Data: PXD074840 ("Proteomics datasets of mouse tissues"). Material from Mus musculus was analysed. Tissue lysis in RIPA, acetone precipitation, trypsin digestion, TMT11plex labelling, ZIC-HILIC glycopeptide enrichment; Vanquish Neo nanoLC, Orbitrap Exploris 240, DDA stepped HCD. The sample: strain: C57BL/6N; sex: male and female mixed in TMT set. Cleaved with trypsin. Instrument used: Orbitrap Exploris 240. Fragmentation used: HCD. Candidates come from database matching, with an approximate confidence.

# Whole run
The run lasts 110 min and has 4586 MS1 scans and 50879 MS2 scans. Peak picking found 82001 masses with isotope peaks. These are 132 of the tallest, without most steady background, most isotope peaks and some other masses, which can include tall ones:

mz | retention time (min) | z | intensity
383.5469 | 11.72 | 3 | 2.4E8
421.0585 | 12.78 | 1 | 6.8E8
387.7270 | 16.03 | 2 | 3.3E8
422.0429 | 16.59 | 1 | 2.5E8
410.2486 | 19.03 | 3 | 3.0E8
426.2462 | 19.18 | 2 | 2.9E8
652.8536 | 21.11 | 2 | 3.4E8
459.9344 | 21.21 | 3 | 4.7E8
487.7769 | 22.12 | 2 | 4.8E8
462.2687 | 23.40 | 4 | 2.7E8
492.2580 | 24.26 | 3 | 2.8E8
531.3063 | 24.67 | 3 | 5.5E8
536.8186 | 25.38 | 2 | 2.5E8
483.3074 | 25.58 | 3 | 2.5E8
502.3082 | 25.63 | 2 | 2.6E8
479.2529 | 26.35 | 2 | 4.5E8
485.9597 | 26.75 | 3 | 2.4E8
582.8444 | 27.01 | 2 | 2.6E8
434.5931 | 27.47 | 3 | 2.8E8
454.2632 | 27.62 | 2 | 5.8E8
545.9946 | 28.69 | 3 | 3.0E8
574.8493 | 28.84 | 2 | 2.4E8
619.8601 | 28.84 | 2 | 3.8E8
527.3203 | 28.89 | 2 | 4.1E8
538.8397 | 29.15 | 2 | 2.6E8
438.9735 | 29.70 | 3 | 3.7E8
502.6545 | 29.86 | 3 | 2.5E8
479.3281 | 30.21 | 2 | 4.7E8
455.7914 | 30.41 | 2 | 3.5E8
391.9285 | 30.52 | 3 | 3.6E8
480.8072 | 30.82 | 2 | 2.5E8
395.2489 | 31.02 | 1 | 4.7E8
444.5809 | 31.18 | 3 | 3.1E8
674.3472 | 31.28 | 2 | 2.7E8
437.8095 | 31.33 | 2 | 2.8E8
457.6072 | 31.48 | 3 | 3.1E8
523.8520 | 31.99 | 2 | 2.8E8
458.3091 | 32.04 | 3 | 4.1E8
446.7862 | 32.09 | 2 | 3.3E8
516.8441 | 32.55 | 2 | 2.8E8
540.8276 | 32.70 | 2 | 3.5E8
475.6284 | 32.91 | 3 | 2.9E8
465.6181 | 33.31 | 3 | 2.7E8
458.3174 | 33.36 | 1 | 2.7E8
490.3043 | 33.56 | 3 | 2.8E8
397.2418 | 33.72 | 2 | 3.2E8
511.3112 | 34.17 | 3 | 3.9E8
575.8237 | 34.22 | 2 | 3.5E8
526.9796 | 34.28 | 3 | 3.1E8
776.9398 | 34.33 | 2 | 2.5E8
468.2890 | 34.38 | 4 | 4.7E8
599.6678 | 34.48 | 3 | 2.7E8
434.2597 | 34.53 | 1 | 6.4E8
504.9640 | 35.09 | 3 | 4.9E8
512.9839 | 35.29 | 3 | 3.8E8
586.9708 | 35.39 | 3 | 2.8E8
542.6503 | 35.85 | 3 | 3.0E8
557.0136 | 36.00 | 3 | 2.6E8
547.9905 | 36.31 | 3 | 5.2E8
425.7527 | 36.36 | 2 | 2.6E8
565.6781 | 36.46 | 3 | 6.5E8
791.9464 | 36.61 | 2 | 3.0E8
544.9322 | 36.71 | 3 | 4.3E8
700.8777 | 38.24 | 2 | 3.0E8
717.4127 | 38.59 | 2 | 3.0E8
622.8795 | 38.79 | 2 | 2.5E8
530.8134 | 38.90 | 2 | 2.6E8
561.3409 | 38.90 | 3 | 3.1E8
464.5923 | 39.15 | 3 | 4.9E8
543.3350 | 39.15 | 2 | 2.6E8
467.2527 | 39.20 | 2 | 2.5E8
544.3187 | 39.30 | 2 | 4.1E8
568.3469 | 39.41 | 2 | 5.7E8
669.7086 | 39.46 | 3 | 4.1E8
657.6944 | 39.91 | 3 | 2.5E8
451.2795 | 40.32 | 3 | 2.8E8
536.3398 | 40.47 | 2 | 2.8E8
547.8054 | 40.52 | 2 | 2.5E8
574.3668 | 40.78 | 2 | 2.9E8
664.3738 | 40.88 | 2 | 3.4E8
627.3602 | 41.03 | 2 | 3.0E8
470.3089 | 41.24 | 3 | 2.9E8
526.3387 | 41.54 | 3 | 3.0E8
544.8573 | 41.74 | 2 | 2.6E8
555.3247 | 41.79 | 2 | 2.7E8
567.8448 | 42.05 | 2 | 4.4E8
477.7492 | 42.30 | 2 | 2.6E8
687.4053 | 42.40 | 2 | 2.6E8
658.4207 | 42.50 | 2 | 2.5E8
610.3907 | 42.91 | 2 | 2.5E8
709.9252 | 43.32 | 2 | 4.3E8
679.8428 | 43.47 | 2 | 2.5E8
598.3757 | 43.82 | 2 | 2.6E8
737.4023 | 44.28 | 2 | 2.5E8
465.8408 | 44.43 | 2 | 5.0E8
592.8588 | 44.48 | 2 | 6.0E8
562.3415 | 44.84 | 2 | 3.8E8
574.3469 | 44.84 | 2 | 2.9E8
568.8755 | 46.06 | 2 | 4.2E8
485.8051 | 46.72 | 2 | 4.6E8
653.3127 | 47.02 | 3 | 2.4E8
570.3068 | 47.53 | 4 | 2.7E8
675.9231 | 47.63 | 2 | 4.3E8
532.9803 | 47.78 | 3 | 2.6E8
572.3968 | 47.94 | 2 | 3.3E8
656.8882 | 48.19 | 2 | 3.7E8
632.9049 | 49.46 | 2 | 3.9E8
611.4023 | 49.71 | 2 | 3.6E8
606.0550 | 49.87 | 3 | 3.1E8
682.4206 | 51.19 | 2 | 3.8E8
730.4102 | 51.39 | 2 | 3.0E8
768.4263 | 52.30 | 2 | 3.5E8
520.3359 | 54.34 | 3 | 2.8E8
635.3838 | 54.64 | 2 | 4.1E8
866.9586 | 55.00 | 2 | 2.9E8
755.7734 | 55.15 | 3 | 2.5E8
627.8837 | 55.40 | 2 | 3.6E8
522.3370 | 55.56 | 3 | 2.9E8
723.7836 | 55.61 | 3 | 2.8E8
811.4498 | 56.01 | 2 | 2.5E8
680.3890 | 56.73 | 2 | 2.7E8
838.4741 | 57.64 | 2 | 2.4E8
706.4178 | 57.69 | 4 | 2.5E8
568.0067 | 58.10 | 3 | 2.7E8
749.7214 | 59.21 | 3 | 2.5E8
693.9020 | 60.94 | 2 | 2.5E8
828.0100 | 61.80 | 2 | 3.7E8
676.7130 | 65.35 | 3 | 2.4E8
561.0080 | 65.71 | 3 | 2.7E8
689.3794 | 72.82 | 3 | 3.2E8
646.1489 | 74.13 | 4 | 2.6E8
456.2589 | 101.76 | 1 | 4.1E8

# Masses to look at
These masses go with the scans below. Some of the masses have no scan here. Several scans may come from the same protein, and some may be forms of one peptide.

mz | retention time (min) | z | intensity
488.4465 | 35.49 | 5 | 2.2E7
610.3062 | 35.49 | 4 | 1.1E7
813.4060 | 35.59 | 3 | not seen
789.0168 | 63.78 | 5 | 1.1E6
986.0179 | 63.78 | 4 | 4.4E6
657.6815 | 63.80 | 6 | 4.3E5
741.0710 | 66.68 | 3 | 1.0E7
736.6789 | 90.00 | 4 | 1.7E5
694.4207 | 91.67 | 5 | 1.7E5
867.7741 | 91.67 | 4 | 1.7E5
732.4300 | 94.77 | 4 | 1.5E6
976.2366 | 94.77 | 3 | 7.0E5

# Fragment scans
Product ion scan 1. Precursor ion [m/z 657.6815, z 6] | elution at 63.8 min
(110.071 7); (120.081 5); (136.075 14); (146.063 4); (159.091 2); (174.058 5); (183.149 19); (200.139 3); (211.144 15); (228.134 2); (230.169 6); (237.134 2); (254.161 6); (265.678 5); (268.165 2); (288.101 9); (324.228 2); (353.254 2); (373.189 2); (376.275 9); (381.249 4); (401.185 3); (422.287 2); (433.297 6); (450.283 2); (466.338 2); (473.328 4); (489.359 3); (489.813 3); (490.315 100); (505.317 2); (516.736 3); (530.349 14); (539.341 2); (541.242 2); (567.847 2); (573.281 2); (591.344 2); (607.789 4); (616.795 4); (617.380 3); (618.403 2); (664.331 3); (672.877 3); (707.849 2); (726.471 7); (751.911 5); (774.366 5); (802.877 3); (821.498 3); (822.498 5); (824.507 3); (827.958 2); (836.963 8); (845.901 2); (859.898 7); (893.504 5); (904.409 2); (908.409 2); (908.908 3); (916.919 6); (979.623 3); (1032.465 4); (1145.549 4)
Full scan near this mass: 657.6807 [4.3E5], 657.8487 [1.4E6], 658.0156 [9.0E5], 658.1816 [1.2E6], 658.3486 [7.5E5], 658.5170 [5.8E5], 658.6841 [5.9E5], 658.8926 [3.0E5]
Assignments:
376.275 y1 +K[TMT6plex]
433.297 y2 +G
530.349 y3 +P
265.678 y3^2+
726.471 y5 +PV
979.623 y7 +PR
490.315 y7^2+
591.344 y9^2+ +SD
672.877 y10^2+ +Y
751.911 y12^2+ +GT
836.963 y14^2+ +GL
893.504 y15^2+ +I
174.058 b1 +[Acetyl]-M
288.101 b2 +N
401.185 b3 +L
904.409 b8
1032.465 b9 +Q
516.736 b9^2+
1145.549 b10 +I
573.281 b10^2+
616.795 b11^2+ +S
774.366 b14^2+ +LSD
802.877 b15^2+ +G
859.898 b16^2+ +N
916.919 b17^2+ +N
827.958 y14-H2O^2+
541.242 b5-H2O
607.789 b11-H2O^2+
664.331 b12-H2O^2+
707.849 b13-H2O^2+
908.409 b17-NH3^2+
146.063 a1
373.189 a3
183.149 int. IP-CO
200.139 int. NL-CO
211.144 int. IP
228.134 int. NL
254.161 int. PR
324.228 int. IPL
381.249 int. PLIG
450.283 int. PRPV
110.071 immonium H
136.075 immonium Y
230.169 cleaved tag
908.908 b17-NH3^2+ iso1
Possible peptides: {"[Acetyl]-MNLSAAHHQISLSDGNNIPLIGLGTYSDPRPVPGK[TMT6plex]": "almost certain, 99%"}

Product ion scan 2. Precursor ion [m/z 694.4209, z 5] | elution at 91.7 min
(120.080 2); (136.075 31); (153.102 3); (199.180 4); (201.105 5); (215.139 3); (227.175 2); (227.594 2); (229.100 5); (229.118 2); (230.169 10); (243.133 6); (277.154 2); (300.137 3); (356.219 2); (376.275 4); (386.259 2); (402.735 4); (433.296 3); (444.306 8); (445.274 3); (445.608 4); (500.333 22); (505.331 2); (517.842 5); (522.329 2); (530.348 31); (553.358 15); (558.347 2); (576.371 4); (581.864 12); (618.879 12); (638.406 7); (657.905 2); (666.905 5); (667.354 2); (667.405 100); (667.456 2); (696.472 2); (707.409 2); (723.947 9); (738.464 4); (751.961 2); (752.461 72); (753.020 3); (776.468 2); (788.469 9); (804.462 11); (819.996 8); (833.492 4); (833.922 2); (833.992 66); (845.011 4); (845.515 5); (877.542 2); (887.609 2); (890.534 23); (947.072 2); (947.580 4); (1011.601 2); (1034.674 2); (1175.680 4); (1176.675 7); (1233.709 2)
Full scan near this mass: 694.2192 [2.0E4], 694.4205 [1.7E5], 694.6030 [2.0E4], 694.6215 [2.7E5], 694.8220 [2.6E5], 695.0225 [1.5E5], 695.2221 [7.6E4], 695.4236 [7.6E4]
Assignments:
376.275 y1 +K[TMT6plex]
433.296 y2 +G
530.348 y3 +P
887.609 y4 +K[TMT6plex]
444.306 y4^2+
1034.674 y5 +F
517.842 y5^2+
553.358 y6^2+ +A
618.879 y7^2+ +M
667.405 y8^2+ +P
445.274 y8^3+
723.947 y9^2+ +L
788.469 y10^2+ +E
845.011 y11^2+ +I
500.333 b5^2+
581.864 b6^2+ +Y
638.406 b7^2+ +I
752.461 b9^2+ +DL
833.992 b10^2+ +Y
890.534 b11^2+ +I
947.072 b12^2+ +I
1011.601 b13^2+ +E
199.180 int. II-CO
201.105 int. PM-CO
215.139 int. IE-CO
227.175 int. II
229.100 int. PM
229.118 int. LD
243.133 int. IE
277.154 int. YI
300.137 int. PMA
356.219 int. IIE
505.331 int. FK[TMT6plex]
576.371 int. AFK[TMT6plex]
707.409 int. MAFK[TMT6plex]
804.462 int. PMAFK[TMT6plex]
120.080 immonium F
136.075 immonium Y
230.169 cleaved tag
445.608 y8^3+ iso1
845.515 y11^2+ iso1
947.580 b12^2+ iso1
Possible peptides: {"[TMT6plex]-ALK[TMT6plex]LDYIDLYIIELPMAFK[TMT6plex]PGK[TMT6plex]": "almost certain, 99%"}

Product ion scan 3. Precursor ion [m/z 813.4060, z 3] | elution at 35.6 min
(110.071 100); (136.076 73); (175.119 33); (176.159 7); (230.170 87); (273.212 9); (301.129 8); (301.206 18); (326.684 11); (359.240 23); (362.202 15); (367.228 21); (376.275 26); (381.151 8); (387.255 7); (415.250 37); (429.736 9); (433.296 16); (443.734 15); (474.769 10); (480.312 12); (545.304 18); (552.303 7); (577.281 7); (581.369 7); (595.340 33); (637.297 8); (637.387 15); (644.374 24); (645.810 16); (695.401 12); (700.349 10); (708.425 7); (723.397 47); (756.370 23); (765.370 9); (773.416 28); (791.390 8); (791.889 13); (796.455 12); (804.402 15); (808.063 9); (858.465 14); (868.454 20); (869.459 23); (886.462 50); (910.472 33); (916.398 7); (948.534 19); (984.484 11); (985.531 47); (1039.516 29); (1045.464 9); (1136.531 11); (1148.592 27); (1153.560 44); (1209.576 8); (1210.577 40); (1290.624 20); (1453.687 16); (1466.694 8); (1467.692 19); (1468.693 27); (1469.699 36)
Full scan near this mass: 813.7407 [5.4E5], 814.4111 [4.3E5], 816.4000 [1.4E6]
Assignments:
175.119 y1 +R
359.240 y3 +AI
545.304 y5 +GE
644.374 y6 +V
773.416 y7 +E
910.472 y8 +H
1039.516 y9 +E
1153.560 y10 +N
577.281 y10^2+
1290.624 y11 +H
645.810 y11^2+
1453.687 y12 +Y
367.228 b1 +[TMT6plex]-H
480.312 b2 +I
595.340 b3 +D
326.684 b4^2+ +G
723.397 b5 +A
362.202 b5^2+
886.462 b6 +Y
443.734 b6^2+
985.531 b7 +V
1148.592 b8 +Y
700.349 b10^2+ +HN
1136.531 y10-NH3
637.297 y11-NH3^2+
868.454 b6-H2O
695.401 a5
858.465 a6
301.129 int. YH
381.151 int. HNE
110.071 immonium H
136.076 immonium Y
230.170 cleaved tag
Possible peptides: {"[TMT6plex]-HIDGAYVYHNEHEVGEAIR": "almost certain, 99%"}

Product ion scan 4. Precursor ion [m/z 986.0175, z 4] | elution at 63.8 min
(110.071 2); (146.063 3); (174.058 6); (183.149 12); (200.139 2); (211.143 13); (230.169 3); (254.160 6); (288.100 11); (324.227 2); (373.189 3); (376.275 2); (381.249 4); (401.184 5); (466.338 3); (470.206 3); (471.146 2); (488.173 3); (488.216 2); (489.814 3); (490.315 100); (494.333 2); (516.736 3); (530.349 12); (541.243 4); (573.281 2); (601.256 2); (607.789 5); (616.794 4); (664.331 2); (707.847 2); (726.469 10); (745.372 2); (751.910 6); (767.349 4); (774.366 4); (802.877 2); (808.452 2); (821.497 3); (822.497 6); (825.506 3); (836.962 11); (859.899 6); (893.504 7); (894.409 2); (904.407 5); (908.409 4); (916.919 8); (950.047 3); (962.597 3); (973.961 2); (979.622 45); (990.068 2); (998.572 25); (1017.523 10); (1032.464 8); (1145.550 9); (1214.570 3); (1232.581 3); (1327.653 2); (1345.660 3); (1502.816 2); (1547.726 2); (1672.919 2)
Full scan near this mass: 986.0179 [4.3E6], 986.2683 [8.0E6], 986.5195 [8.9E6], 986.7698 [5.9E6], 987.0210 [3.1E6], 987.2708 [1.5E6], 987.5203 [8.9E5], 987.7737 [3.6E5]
Same neutral mass as scan 1, in a different charge state and at about the same time. Recurring here: that scan's y1, y3, y5, y7, y7^2+, y12^2+, y14^2+ and y15^2+.
Assignments:
376.275 y1 +K[TMT6plex]
530.349 y3 +PG
726.469 y5 +PV
979.622 y7 +PR
490.315 y7^2+
1502.816 y12
751.910 y12^2+
808.452 y13^2+ +L
1672.919 y14 +G
836.962 y14^2+
893.504 y15^2+ +I
950.047 y16^2+ +L
998.572 y17^2+ +P
174.058 b1 +[Acetyl]-M
288.100 b2 +N
401.184 b3 +L
488.216 b4 +S
767.349 b7 +AAH
904.407 b8 +H
1032.464 b9 +Q
516.736 b9^2+
1145.550 b10 +I
573.281 b10^2+
1232.581 b11 +S
616.794 b11^2+
1345.660 b12 +L
1547.726 b14 +SD
774.366 b14^2+
802.877 b15^2+ +G
859.899 b16^2+ +N
916.919 b17^2+ +N
962.597 y7-NH3
990.068 y17-NH3^2+
470.206 b4-H2O
541.243 b5-H2O
1214.570 b11-H2O
607.789 b11-H2O^2+
1327.653 b12-H2O
664.331 b12-H2O^2+
707.847 b13-H2O^2+
908.409 b17-NH3^2+
146.063 a1
373.189 a3
183.149 int. IP-CO
211.143 int. IP
254.160 int. PR
324.227 int. IPL
381.249 int. PLIG
494.333 int. PLIGL
110.071 immonium H
230.169 cleaved tag
Possible peptides: {"[Acetyl]-MNLSAAHHQISLSDGNNIPLIGLGTYSDPRPVPGK[TMT6plex]": "almost certain, 99%"}

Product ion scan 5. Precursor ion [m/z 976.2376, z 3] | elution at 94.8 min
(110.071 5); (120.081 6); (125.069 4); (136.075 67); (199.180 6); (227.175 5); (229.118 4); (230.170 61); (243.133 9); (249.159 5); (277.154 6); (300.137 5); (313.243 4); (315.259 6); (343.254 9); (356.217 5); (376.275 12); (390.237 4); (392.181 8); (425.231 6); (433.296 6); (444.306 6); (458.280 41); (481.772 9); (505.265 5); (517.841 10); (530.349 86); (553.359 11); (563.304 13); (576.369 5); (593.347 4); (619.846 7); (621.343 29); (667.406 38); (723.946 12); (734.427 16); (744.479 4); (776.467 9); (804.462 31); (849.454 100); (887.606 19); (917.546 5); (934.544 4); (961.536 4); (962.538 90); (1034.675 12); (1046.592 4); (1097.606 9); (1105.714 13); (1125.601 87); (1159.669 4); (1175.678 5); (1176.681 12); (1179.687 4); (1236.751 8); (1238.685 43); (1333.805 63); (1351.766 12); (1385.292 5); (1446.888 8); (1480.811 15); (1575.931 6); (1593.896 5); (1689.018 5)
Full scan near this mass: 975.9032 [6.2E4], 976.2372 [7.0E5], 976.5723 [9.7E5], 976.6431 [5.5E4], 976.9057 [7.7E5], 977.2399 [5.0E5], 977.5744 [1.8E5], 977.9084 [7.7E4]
Relative to scan 2, this peptide measures about 541.38 Da lighter. Shared peaks include scan 2's y3, y4, y4^2+, y5, y5^2+, y6^2+, y8^2+ and y9^2+.
Assignments:
376.275 y1 +K[TMT6plex]
433.296 y2 +G
530.349 y3 +P
887.606 y4 +K[TMT6plex]
444.306 y4^2+
1034.675 y5 +F
517.841 y5^2+
1105.714 y6 +A
553.359 y6^2+
1236.751 y7 +M
1333.805 y8 +P
667.406 y8^2+
1446.888 y9 +L
723.946 y9^2+
1575.931 y10 +E
1689.018 y11 +I
343.254 b1 +[TMT6plex]-L
458.280 b2 +D
621.343 b3 +Y
734.427 b4 +I
849.454 b5 +D
962.538 b6 +L
1125.601 b7 +Y
1238.685 b8 +I
1351.766 b9 +I
1480.811 b10 +E
1593.896 b11 +L
315.259 a1
593.347 a3
934.544 a6
1097.606 a7
199.180 int. II-CO
227.175 int. II
229.118 int. ID
243.133 int. IE
249.159 int. YI-CO
277.154 int. YI
300.137 int. PMA
356.217 int. IIE
390.237 int. LYI
392.181 int. DYI
505.265 int. YIDL
576.369 int. AFK[TMT6plex]
804.462 int. PMAFK[TMT6plex]
120.081 immonium F
136.075 immonium Y
230.170 cleaved tag
Possible peptides: {"[TMT6plex]-LDYIDLYIIELPMAFK[TMT6plex]PGK[TMT6plex]": "almost certain, 99%"}

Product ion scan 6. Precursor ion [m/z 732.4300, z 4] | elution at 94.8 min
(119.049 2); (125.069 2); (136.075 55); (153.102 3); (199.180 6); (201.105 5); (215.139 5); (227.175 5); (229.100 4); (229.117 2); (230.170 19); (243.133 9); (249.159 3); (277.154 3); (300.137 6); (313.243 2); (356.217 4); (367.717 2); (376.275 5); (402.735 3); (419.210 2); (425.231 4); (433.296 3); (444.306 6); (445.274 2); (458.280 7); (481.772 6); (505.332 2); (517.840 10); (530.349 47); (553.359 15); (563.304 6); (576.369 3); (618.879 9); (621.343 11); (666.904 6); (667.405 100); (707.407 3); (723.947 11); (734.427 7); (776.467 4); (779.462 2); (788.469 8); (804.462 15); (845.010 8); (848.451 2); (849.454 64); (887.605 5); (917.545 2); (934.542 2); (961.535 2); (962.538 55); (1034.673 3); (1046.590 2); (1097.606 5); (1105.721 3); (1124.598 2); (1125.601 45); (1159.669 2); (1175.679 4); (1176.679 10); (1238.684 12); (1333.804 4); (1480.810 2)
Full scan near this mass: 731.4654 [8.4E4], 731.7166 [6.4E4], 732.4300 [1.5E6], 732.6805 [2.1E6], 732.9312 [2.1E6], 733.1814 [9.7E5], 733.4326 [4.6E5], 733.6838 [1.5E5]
Same neutral mass as scan 5, at another charge and at about the same time. Shared peaks include that scan's y4^2+, y5, y5^2+, y6, y6^2+, y8, y8^2+ and y9^2+.
Assignments:
376.275 y1 +K[TMT6plex]
433.296 y2 +G
530.349 y3 +P
887.605 y4 +K[TMT6plex]
444.306 y4^2+
1034.673 y5 +F
517.840 y5^2+
1105.721 y6 +A
553.359 y6^2+
618.879 y7^2+ +M
1333.804 y8 +P
667.405 y8^2+
445.274 y8^3+
723.947 y9^2+ +L
788.469 y10^2+ +E
845.010 y11^2+ +I
458.280 b2 +[TMT6plex]-LD
621.343 b3 +Y
734.427 b4 +I
849.454 b5 +D
962.538 b6 +L
1125.601 b7 +Y
1238.684 b8 +I
1480.810 b10 +IE
779.462 y10-H2O^2+
934.542 a6
1097.606 a7
199.180 int. II-CO
201.105 int. PM-CO
215.139 int. IE-CO
227.175 int. II
229.100 int. PM
229.117 int. ID
243.133 int. IE
249.159 int. YI-CO
277.154 int. YI
300.137 int. PMA
356.217 int. IIE
505.332 int. FK[TMT6plex]
576.369 int. AFK[TMT6plex]
707.407 int. MAFK[TMT6plex]
804.462 int. PMAFK[TMT6plex]
136.075 immonium Y
230.170 cleaved tag
Possible peptides: {"[TMT6plex]-LDYIDLYIIELPMAFK[TMT6plex]PGK[TMT6plex]": "almost certain, 99%"}

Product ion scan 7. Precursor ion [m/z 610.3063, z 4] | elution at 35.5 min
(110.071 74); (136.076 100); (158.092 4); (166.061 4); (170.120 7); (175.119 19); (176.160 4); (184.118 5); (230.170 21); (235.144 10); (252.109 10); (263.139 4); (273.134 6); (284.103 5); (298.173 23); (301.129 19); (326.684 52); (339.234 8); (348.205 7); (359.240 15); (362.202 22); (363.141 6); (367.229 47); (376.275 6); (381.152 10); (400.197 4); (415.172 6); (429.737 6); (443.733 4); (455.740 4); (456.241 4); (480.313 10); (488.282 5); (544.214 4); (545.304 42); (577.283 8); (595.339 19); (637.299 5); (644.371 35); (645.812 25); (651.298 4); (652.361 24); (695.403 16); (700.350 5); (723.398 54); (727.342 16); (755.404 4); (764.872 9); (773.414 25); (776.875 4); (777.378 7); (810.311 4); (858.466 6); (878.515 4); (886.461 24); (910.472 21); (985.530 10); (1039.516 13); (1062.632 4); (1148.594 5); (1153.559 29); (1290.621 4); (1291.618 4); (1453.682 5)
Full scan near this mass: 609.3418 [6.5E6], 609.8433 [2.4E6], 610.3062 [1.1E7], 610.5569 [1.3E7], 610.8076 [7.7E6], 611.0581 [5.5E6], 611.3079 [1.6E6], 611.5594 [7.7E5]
Same neutral mass as scan 3, in a different charge state and at about the same time. The peaks in common include that scan's y7, y8, y9, y10, y10^2+, y11, y11^2+ and y12.
Assignments:
175.119 y1 +R
359.240 y3 +AI
488.282 y4 +E
545.304 y5 +G
644.371 y6 +V
773.414 y7 +E
910.472 y8 +H
455.740 y8^2+
1039.516 y9 +E
1153.559 y10 +N
577.283 y10^2+
1290.621 y11 +H
645.812 y11^2+
1453.682 y12 +Y
727.342 y12^2+
776.875 y13^2+ +V
367.229 b1 +[TMT6plex]-H
184.118 b1^2+
480.313 b2 +I
595.339 b3 +D
298.173 b3^2+
652.361 b4 +G
326.684 b4^2+
723.398 b5 +A
362.202 b5^2+
886.461 b6 +Y
443.733 b6^2+
985.530 b7 +V
1148.594 b8 +Y
700.350 b10^2+ +HN
764.872 b11^2+ +E
158.092 y1-NH3
755.404 y7-H2O
637.299 y11-NH3^2+
339.234 a1
695.403 a5
858.466 a6
235.144 int. YV-CO
252.109 int. HN
263.139 int. YV
273.134 int. YH-CO
301.129 int. YH
363.141 int. HNE-H2O
381.152 int. HNE
400.197 int. VYH
415.172 int. YHN
544.214 int. YHNE
110.071 immonium H
136.076 immonium Y
230.170 cleaved tag
456.241 y8^2+ iso1
777.378 y13^2+ iso1
1291.618 y11 iso1
Possible peptides: {"[TMT6plex]-HIDGAYVYHNEHEVGEAIR": "almost certain, 99%"}

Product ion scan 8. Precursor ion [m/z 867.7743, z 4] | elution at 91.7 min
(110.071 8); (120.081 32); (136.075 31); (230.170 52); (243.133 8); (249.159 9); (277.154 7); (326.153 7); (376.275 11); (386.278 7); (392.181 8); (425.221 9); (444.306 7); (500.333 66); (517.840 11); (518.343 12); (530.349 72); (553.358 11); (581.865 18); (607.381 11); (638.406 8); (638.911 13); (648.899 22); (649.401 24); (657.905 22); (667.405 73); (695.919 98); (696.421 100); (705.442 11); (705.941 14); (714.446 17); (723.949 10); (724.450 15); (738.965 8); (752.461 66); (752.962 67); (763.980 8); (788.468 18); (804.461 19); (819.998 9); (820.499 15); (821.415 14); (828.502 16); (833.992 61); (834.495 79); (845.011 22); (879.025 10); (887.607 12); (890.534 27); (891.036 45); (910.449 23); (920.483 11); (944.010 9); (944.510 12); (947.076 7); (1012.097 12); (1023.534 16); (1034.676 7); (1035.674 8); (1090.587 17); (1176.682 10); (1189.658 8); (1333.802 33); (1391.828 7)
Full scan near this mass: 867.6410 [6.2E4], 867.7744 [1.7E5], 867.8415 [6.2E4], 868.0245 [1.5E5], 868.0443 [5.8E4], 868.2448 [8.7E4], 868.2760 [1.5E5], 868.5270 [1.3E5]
The same neutral mass as scan 2, at another charge and at about the same time. Shared peaks include that scan's y4^2+, y5, y5^2+, y6^2+, y8^2+, y9^2+, y10^2+ and y11^2+.
Assignments:
376.275 y1 +K[TMT6plex]
530.349 y3 +PG
887.607 y4 +K[TMT6plex]
444.306 y4^2+
1034.676 y5 +F
517.840 y5^2+
553.358 y6^2+ +A
1333.802 y8 +PM
667.405 y8^2+
723.949 y9^2+ +L
788.468 y10^2+ +E
845.011 y11^2+ +I
386.278 b3^2+ +[TMT6plex]-ALK[TMT6plex]
500.333 b5^2+ +LD
581.865 b6^2+ +Y
638.406 b7^2+ +I
695.919 b8^2+ +D
752.461 b9^2+ +L
833.992 b10^2+ +Y
890.534 b11^2+ +I
947.076 b12^2+ +I
243.133 int. IE
249.159 int. YI-CO
277.154 int. YI
392.181 int. LDY
804.461 int. PMAFK[TMT6plex]
120.081 immonium F
136.075 immonium Y
230.170 cleaved tag
518.343 y5^2+ iso1
638.911 b7^2+ iso1
696.421 b8^2+ iso1
724.450 y9^2+ iso1
752.962 b9^2+ iso1
834.495 b10^2+ iso1
891.036 b11^2+ iso1
1035.674 y5 iso1
Possible peptides: {"[TMT6plex]-ALK[TMT6plex]LDYIDLYIIELPMAFK[TMT6plex]PGK[TMT6plex]": "almost certain, 99%"}
Likely interfering peptide: [TMT6plex]-K[TMT6plex]EVVEAVTIVETPPMVVVGIVGYVETPR (4+, m/z 868.00): y7 821.415, y8 920.483, y10 1090.587, y11 1189.658

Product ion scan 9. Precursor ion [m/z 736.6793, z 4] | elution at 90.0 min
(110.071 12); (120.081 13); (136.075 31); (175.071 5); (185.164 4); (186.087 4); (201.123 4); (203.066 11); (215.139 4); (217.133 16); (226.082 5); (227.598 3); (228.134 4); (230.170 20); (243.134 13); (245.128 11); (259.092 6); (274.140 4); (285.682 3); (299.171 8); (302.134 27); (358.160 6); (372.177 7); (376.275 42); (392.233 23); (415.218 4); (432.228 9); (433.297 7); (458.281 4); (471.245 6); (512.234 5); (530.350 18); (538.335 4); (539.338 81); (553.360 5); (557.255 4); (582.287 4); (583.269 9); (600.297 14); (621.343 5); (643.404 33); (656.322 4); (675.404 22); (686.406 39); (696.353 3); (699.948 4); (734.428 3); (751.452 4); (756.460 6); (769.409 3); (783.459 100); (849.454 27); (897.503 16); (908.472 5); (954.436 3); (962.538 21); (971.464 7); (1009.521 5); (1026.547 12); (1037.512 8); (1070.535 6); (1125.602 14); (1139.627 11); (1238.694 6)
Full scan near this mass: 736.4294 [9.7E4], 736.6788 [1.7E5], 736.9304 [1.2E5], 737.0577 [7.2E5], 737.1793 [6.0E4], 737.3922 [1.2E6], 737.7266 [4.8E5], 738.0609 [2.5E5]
Assignments:
376.275 y1 +K[TMT6plex]
433.297 y2 +G
530.350 y3 +P
553.360 y6^2+ +AFK[TMT6plex]
675.404 y8^2+ +PM[Oxidation]
458.281 b2 +[TMT6plex]-LD
621.343 b3 +Y
734.428 b4 +I
849.454 b5 +D
962.538 b6 +L
1125.602 b7 +Y
1238.694 b8 +I
643.404 y8-CH4SO^2+
120.081 immonium F
136.075 immonium Y
230.170 cleaved tag
Possible peptides: {"[TMT6plex]-LDYIDLYIIELPM[Oxidation]AFK[TMT6plex]PGK[TMT6plex] selected as M+1": "almost certain, 98%"}

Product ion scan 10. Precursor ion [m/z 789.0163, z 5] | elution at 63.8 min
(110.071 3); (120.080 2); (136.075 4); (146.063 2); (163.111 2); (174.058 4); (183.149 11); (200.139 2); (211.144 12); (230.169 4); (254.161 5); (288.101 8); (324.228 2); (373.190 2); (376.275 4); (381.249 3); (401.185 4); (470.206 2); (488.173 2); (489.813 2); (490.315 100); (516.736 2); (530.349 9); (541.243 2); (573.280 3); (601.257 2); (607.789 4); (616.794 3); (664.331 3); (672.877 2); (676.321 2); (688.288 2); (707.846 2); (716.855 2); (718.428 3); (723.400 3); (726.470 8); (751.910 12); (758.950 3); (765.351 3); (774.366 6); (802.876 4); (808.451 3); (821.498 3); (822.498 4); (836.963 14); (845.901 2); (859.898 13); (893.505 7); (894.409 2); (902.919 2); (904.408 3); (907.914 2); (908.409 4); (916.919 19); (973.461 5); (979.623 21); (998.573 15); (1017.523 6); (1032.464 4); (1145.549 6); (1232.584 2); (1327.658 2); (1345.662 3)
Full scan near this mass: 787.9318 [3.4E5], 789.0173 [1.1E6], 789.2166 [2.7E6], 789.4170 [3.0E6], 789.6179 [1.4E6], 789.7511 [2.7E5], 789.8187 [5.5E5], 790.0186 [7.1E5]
Same neutral mass as scan 1, at another charge and at about the same time. Recurring here: scan 1's y3, y5, y7, y7^2+, y10^2+, y12^2+, y14^2+ and y15^2+.
Assignments:
376.275 y1 +K[TMT6plex]
530.349 y3 +PG
726.470 y5 +PV
979.623 y7 +PR
490.315 y7^2+
672.877 y10^2+ +YSD
723.400 y11^2+ +T
751.910 y12^2+ +G
808.451 y13^2+ +L
836.963 y14^2+ +G
893.505 y15^2+ +I
998.573 y17^2+ +PL
174.058 b1 +[Acetyl]-M
288.101 b2 +N
401.185 b3 +L
904.408 b8
1032.464 b9 +Q
516.736 b9^2+
1145.549 b10 +I
573.280 b10^2+
1232.584 b11 +S
616.794 b11^2+
1345.662 b12 +L
716.855 b13^2+ +S
774.366 b14^2+ +D
802.876 b15^2+ +G
859.898 b16^2+ +N
916.919 b17^2+ +N
973.461 b18^2+ +I
470.206 b4-H2O
541.243 b5-H2O
607.789 b11-H2O^2+
1327.658 b12-H2O
664.331 b12-H2O^2+
707.846 b13-H2O^2+
907.914 b17-H2O^2+
908.409 b17-NH3^2+
146.063 a1
373.190 a3
183.149 int. IP-CO
211.144 int. IP
254.161 int. PR
324.228 int. IPL
381.249 int. PLIG
110.071 immonium H
136.075 immonium Y
230.169 cleaved tag
Possible peptides: {"[Acetyl]-MNLSAAHHQISLSDGNNIPLIGLGTYSDPRPVPGK[TMT6plex]": "almost certain, 99%"}

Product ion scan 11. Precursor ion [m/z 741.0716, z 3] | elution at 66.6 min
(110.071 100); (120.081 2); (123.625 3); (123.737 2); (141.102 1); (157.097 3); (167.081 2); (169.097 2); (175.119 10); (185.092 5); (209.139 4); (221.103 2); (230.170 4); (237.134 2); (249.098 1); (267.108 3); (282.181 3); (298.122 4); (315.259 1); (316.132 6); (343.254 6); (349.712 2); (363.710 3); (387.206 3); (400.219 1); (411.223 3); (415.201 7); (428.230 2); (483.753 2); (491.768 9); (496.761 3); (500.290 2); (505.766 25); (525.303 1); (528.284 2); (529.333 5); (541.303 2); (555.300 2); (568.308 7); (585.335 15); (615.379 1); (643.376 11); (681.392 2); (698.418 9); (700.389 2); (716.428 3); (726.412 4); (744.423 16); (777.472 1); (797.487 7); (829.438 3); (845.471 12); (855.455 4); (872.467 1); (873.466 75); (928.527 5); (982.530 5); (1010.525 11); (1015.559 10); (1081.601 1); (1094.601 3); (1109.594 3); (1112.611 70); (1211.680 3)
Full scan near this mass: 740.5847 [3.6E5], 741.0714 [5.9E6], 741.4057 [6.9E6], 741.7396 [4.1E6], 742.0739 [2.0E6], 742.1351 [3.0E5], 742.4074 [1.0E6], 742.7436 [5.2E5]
Assignments:
175.119 y1 +R
585.335 y5
698.418 y6 +L
349.712 y6^2+
797.487 y7 +V
928.527 y8 +M
1015.559 y9 +S
1112.611 y10 +P
1211.680 y11 +V
343.254 b1 +[TMT6plex]-L
529.333 b2 +W
643.376 b3 +N
744.423 b4 +T
873.466 b5 +E
1010.525 b6 +H
505.766 b6^2+
1109.594 b7 +V
555.300 b7^2+
400.219 y3-NH3
568.308 y5-NH3
681.392 y6-NH3
1094.601 y10-H2O
726.412 b4-H2O
855.455 b5-H2O
496.761 b6-H2O^2+
315.259 a1
615.379 a3
716.428 a4
845.471 a5
982.530 a6
1081.601 a7
141.102 int. PA-CO
157.097 int. PS-CO
167.081 int. PS-H2O
169.097 int. PA
185.092 int. PS
209.139 int. HV-CO
237.134 int. HV
249.098 int. EH-H2O
267.108 int. EH
282.181 int. LPA
298.122 int. PSM-H2O
316.132 int. PSM
411.223 int. PALE
415.201 int. VPSM
528.284 int. PSMVL
110.071 immonium H
230.170 cleaved tag
Possible peptides: {"[TMT6plex]-LWNTEHVPSMVLPALER": "almost certain, 99%"}

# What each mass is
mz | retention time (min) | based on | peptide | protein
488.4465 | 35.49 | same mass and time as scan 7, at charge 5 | [TMT6plex]-HIDGAYVYHNEHEVGEAIR | Akr1d1
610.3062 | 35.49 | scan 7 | [TMT6plex]-HIDGAYVYHNEHEVGEAIR | Akr1d1
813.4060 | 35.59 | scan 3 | [TMT6plex]-HIDGAYVYHNEHEVGEAIR | Akr1d1
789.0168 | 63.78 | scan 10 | [Acetyl]-MNLSAAHHQISLSDGNNIPLIGLGTYSDPRPVPGK[TMT6plex] | Akr1d1
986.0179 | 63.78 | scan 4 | [Acetyl]-MNLSAAHHQISLSDGNNIPLIGLGTYSDPRPVPGK[TMT6plex] | Akr1d1
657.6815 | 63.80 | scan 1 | [Acetyl]-MNLSAAHHQISLSDGNNIPLIGLGTYSDPRPVPGK[TMT6plex] | Akr1d1
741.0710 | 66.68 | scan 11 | [TMT6plex]-LWNTEHVPSMVLPALER | Akr1d1
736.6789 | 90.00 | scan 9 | [TMT6plex]-LDYIDLYIIELPM[Oxidation]AFK[TMT6plex]PGK[TMT6plex] selected as M+1 | Akr1d1
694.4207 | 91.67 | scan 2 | [TMT6plex]-ALK[TMT6plex]LDYIDLYIIELPMAFK[TMT6plex]PGK[TMT6plex] | Akr1d1
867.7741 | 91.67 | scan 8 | [TMT6plex]-ALK[TMT6plex]LDYIDLYIIELPMAFK[TMT6plex]PGK[TMT6plex] | Akr1d1
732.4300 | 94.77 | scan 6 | [TMT6plex]-LDYIDLYIIELPMAFK[TMT6plex]PGK[TMT6plex] | Akr1d1
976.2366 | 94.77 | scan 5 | [TMT6plex]-LDYIDLYIIELPMAFK[TMT6plex]PGK[TMT6plex] | Akr1d1

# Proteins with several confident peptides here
- Scans 1, 2, 3, 4, 5, 6, 7, 8, 9, 10 and 11: 5 peptides of Aldo-keto reductase family 1 member D1 (Akr1d1, Q8VCX1). These scans cover residues 1-35, 50-68, 87-103 and 107-128 of its 325 residues.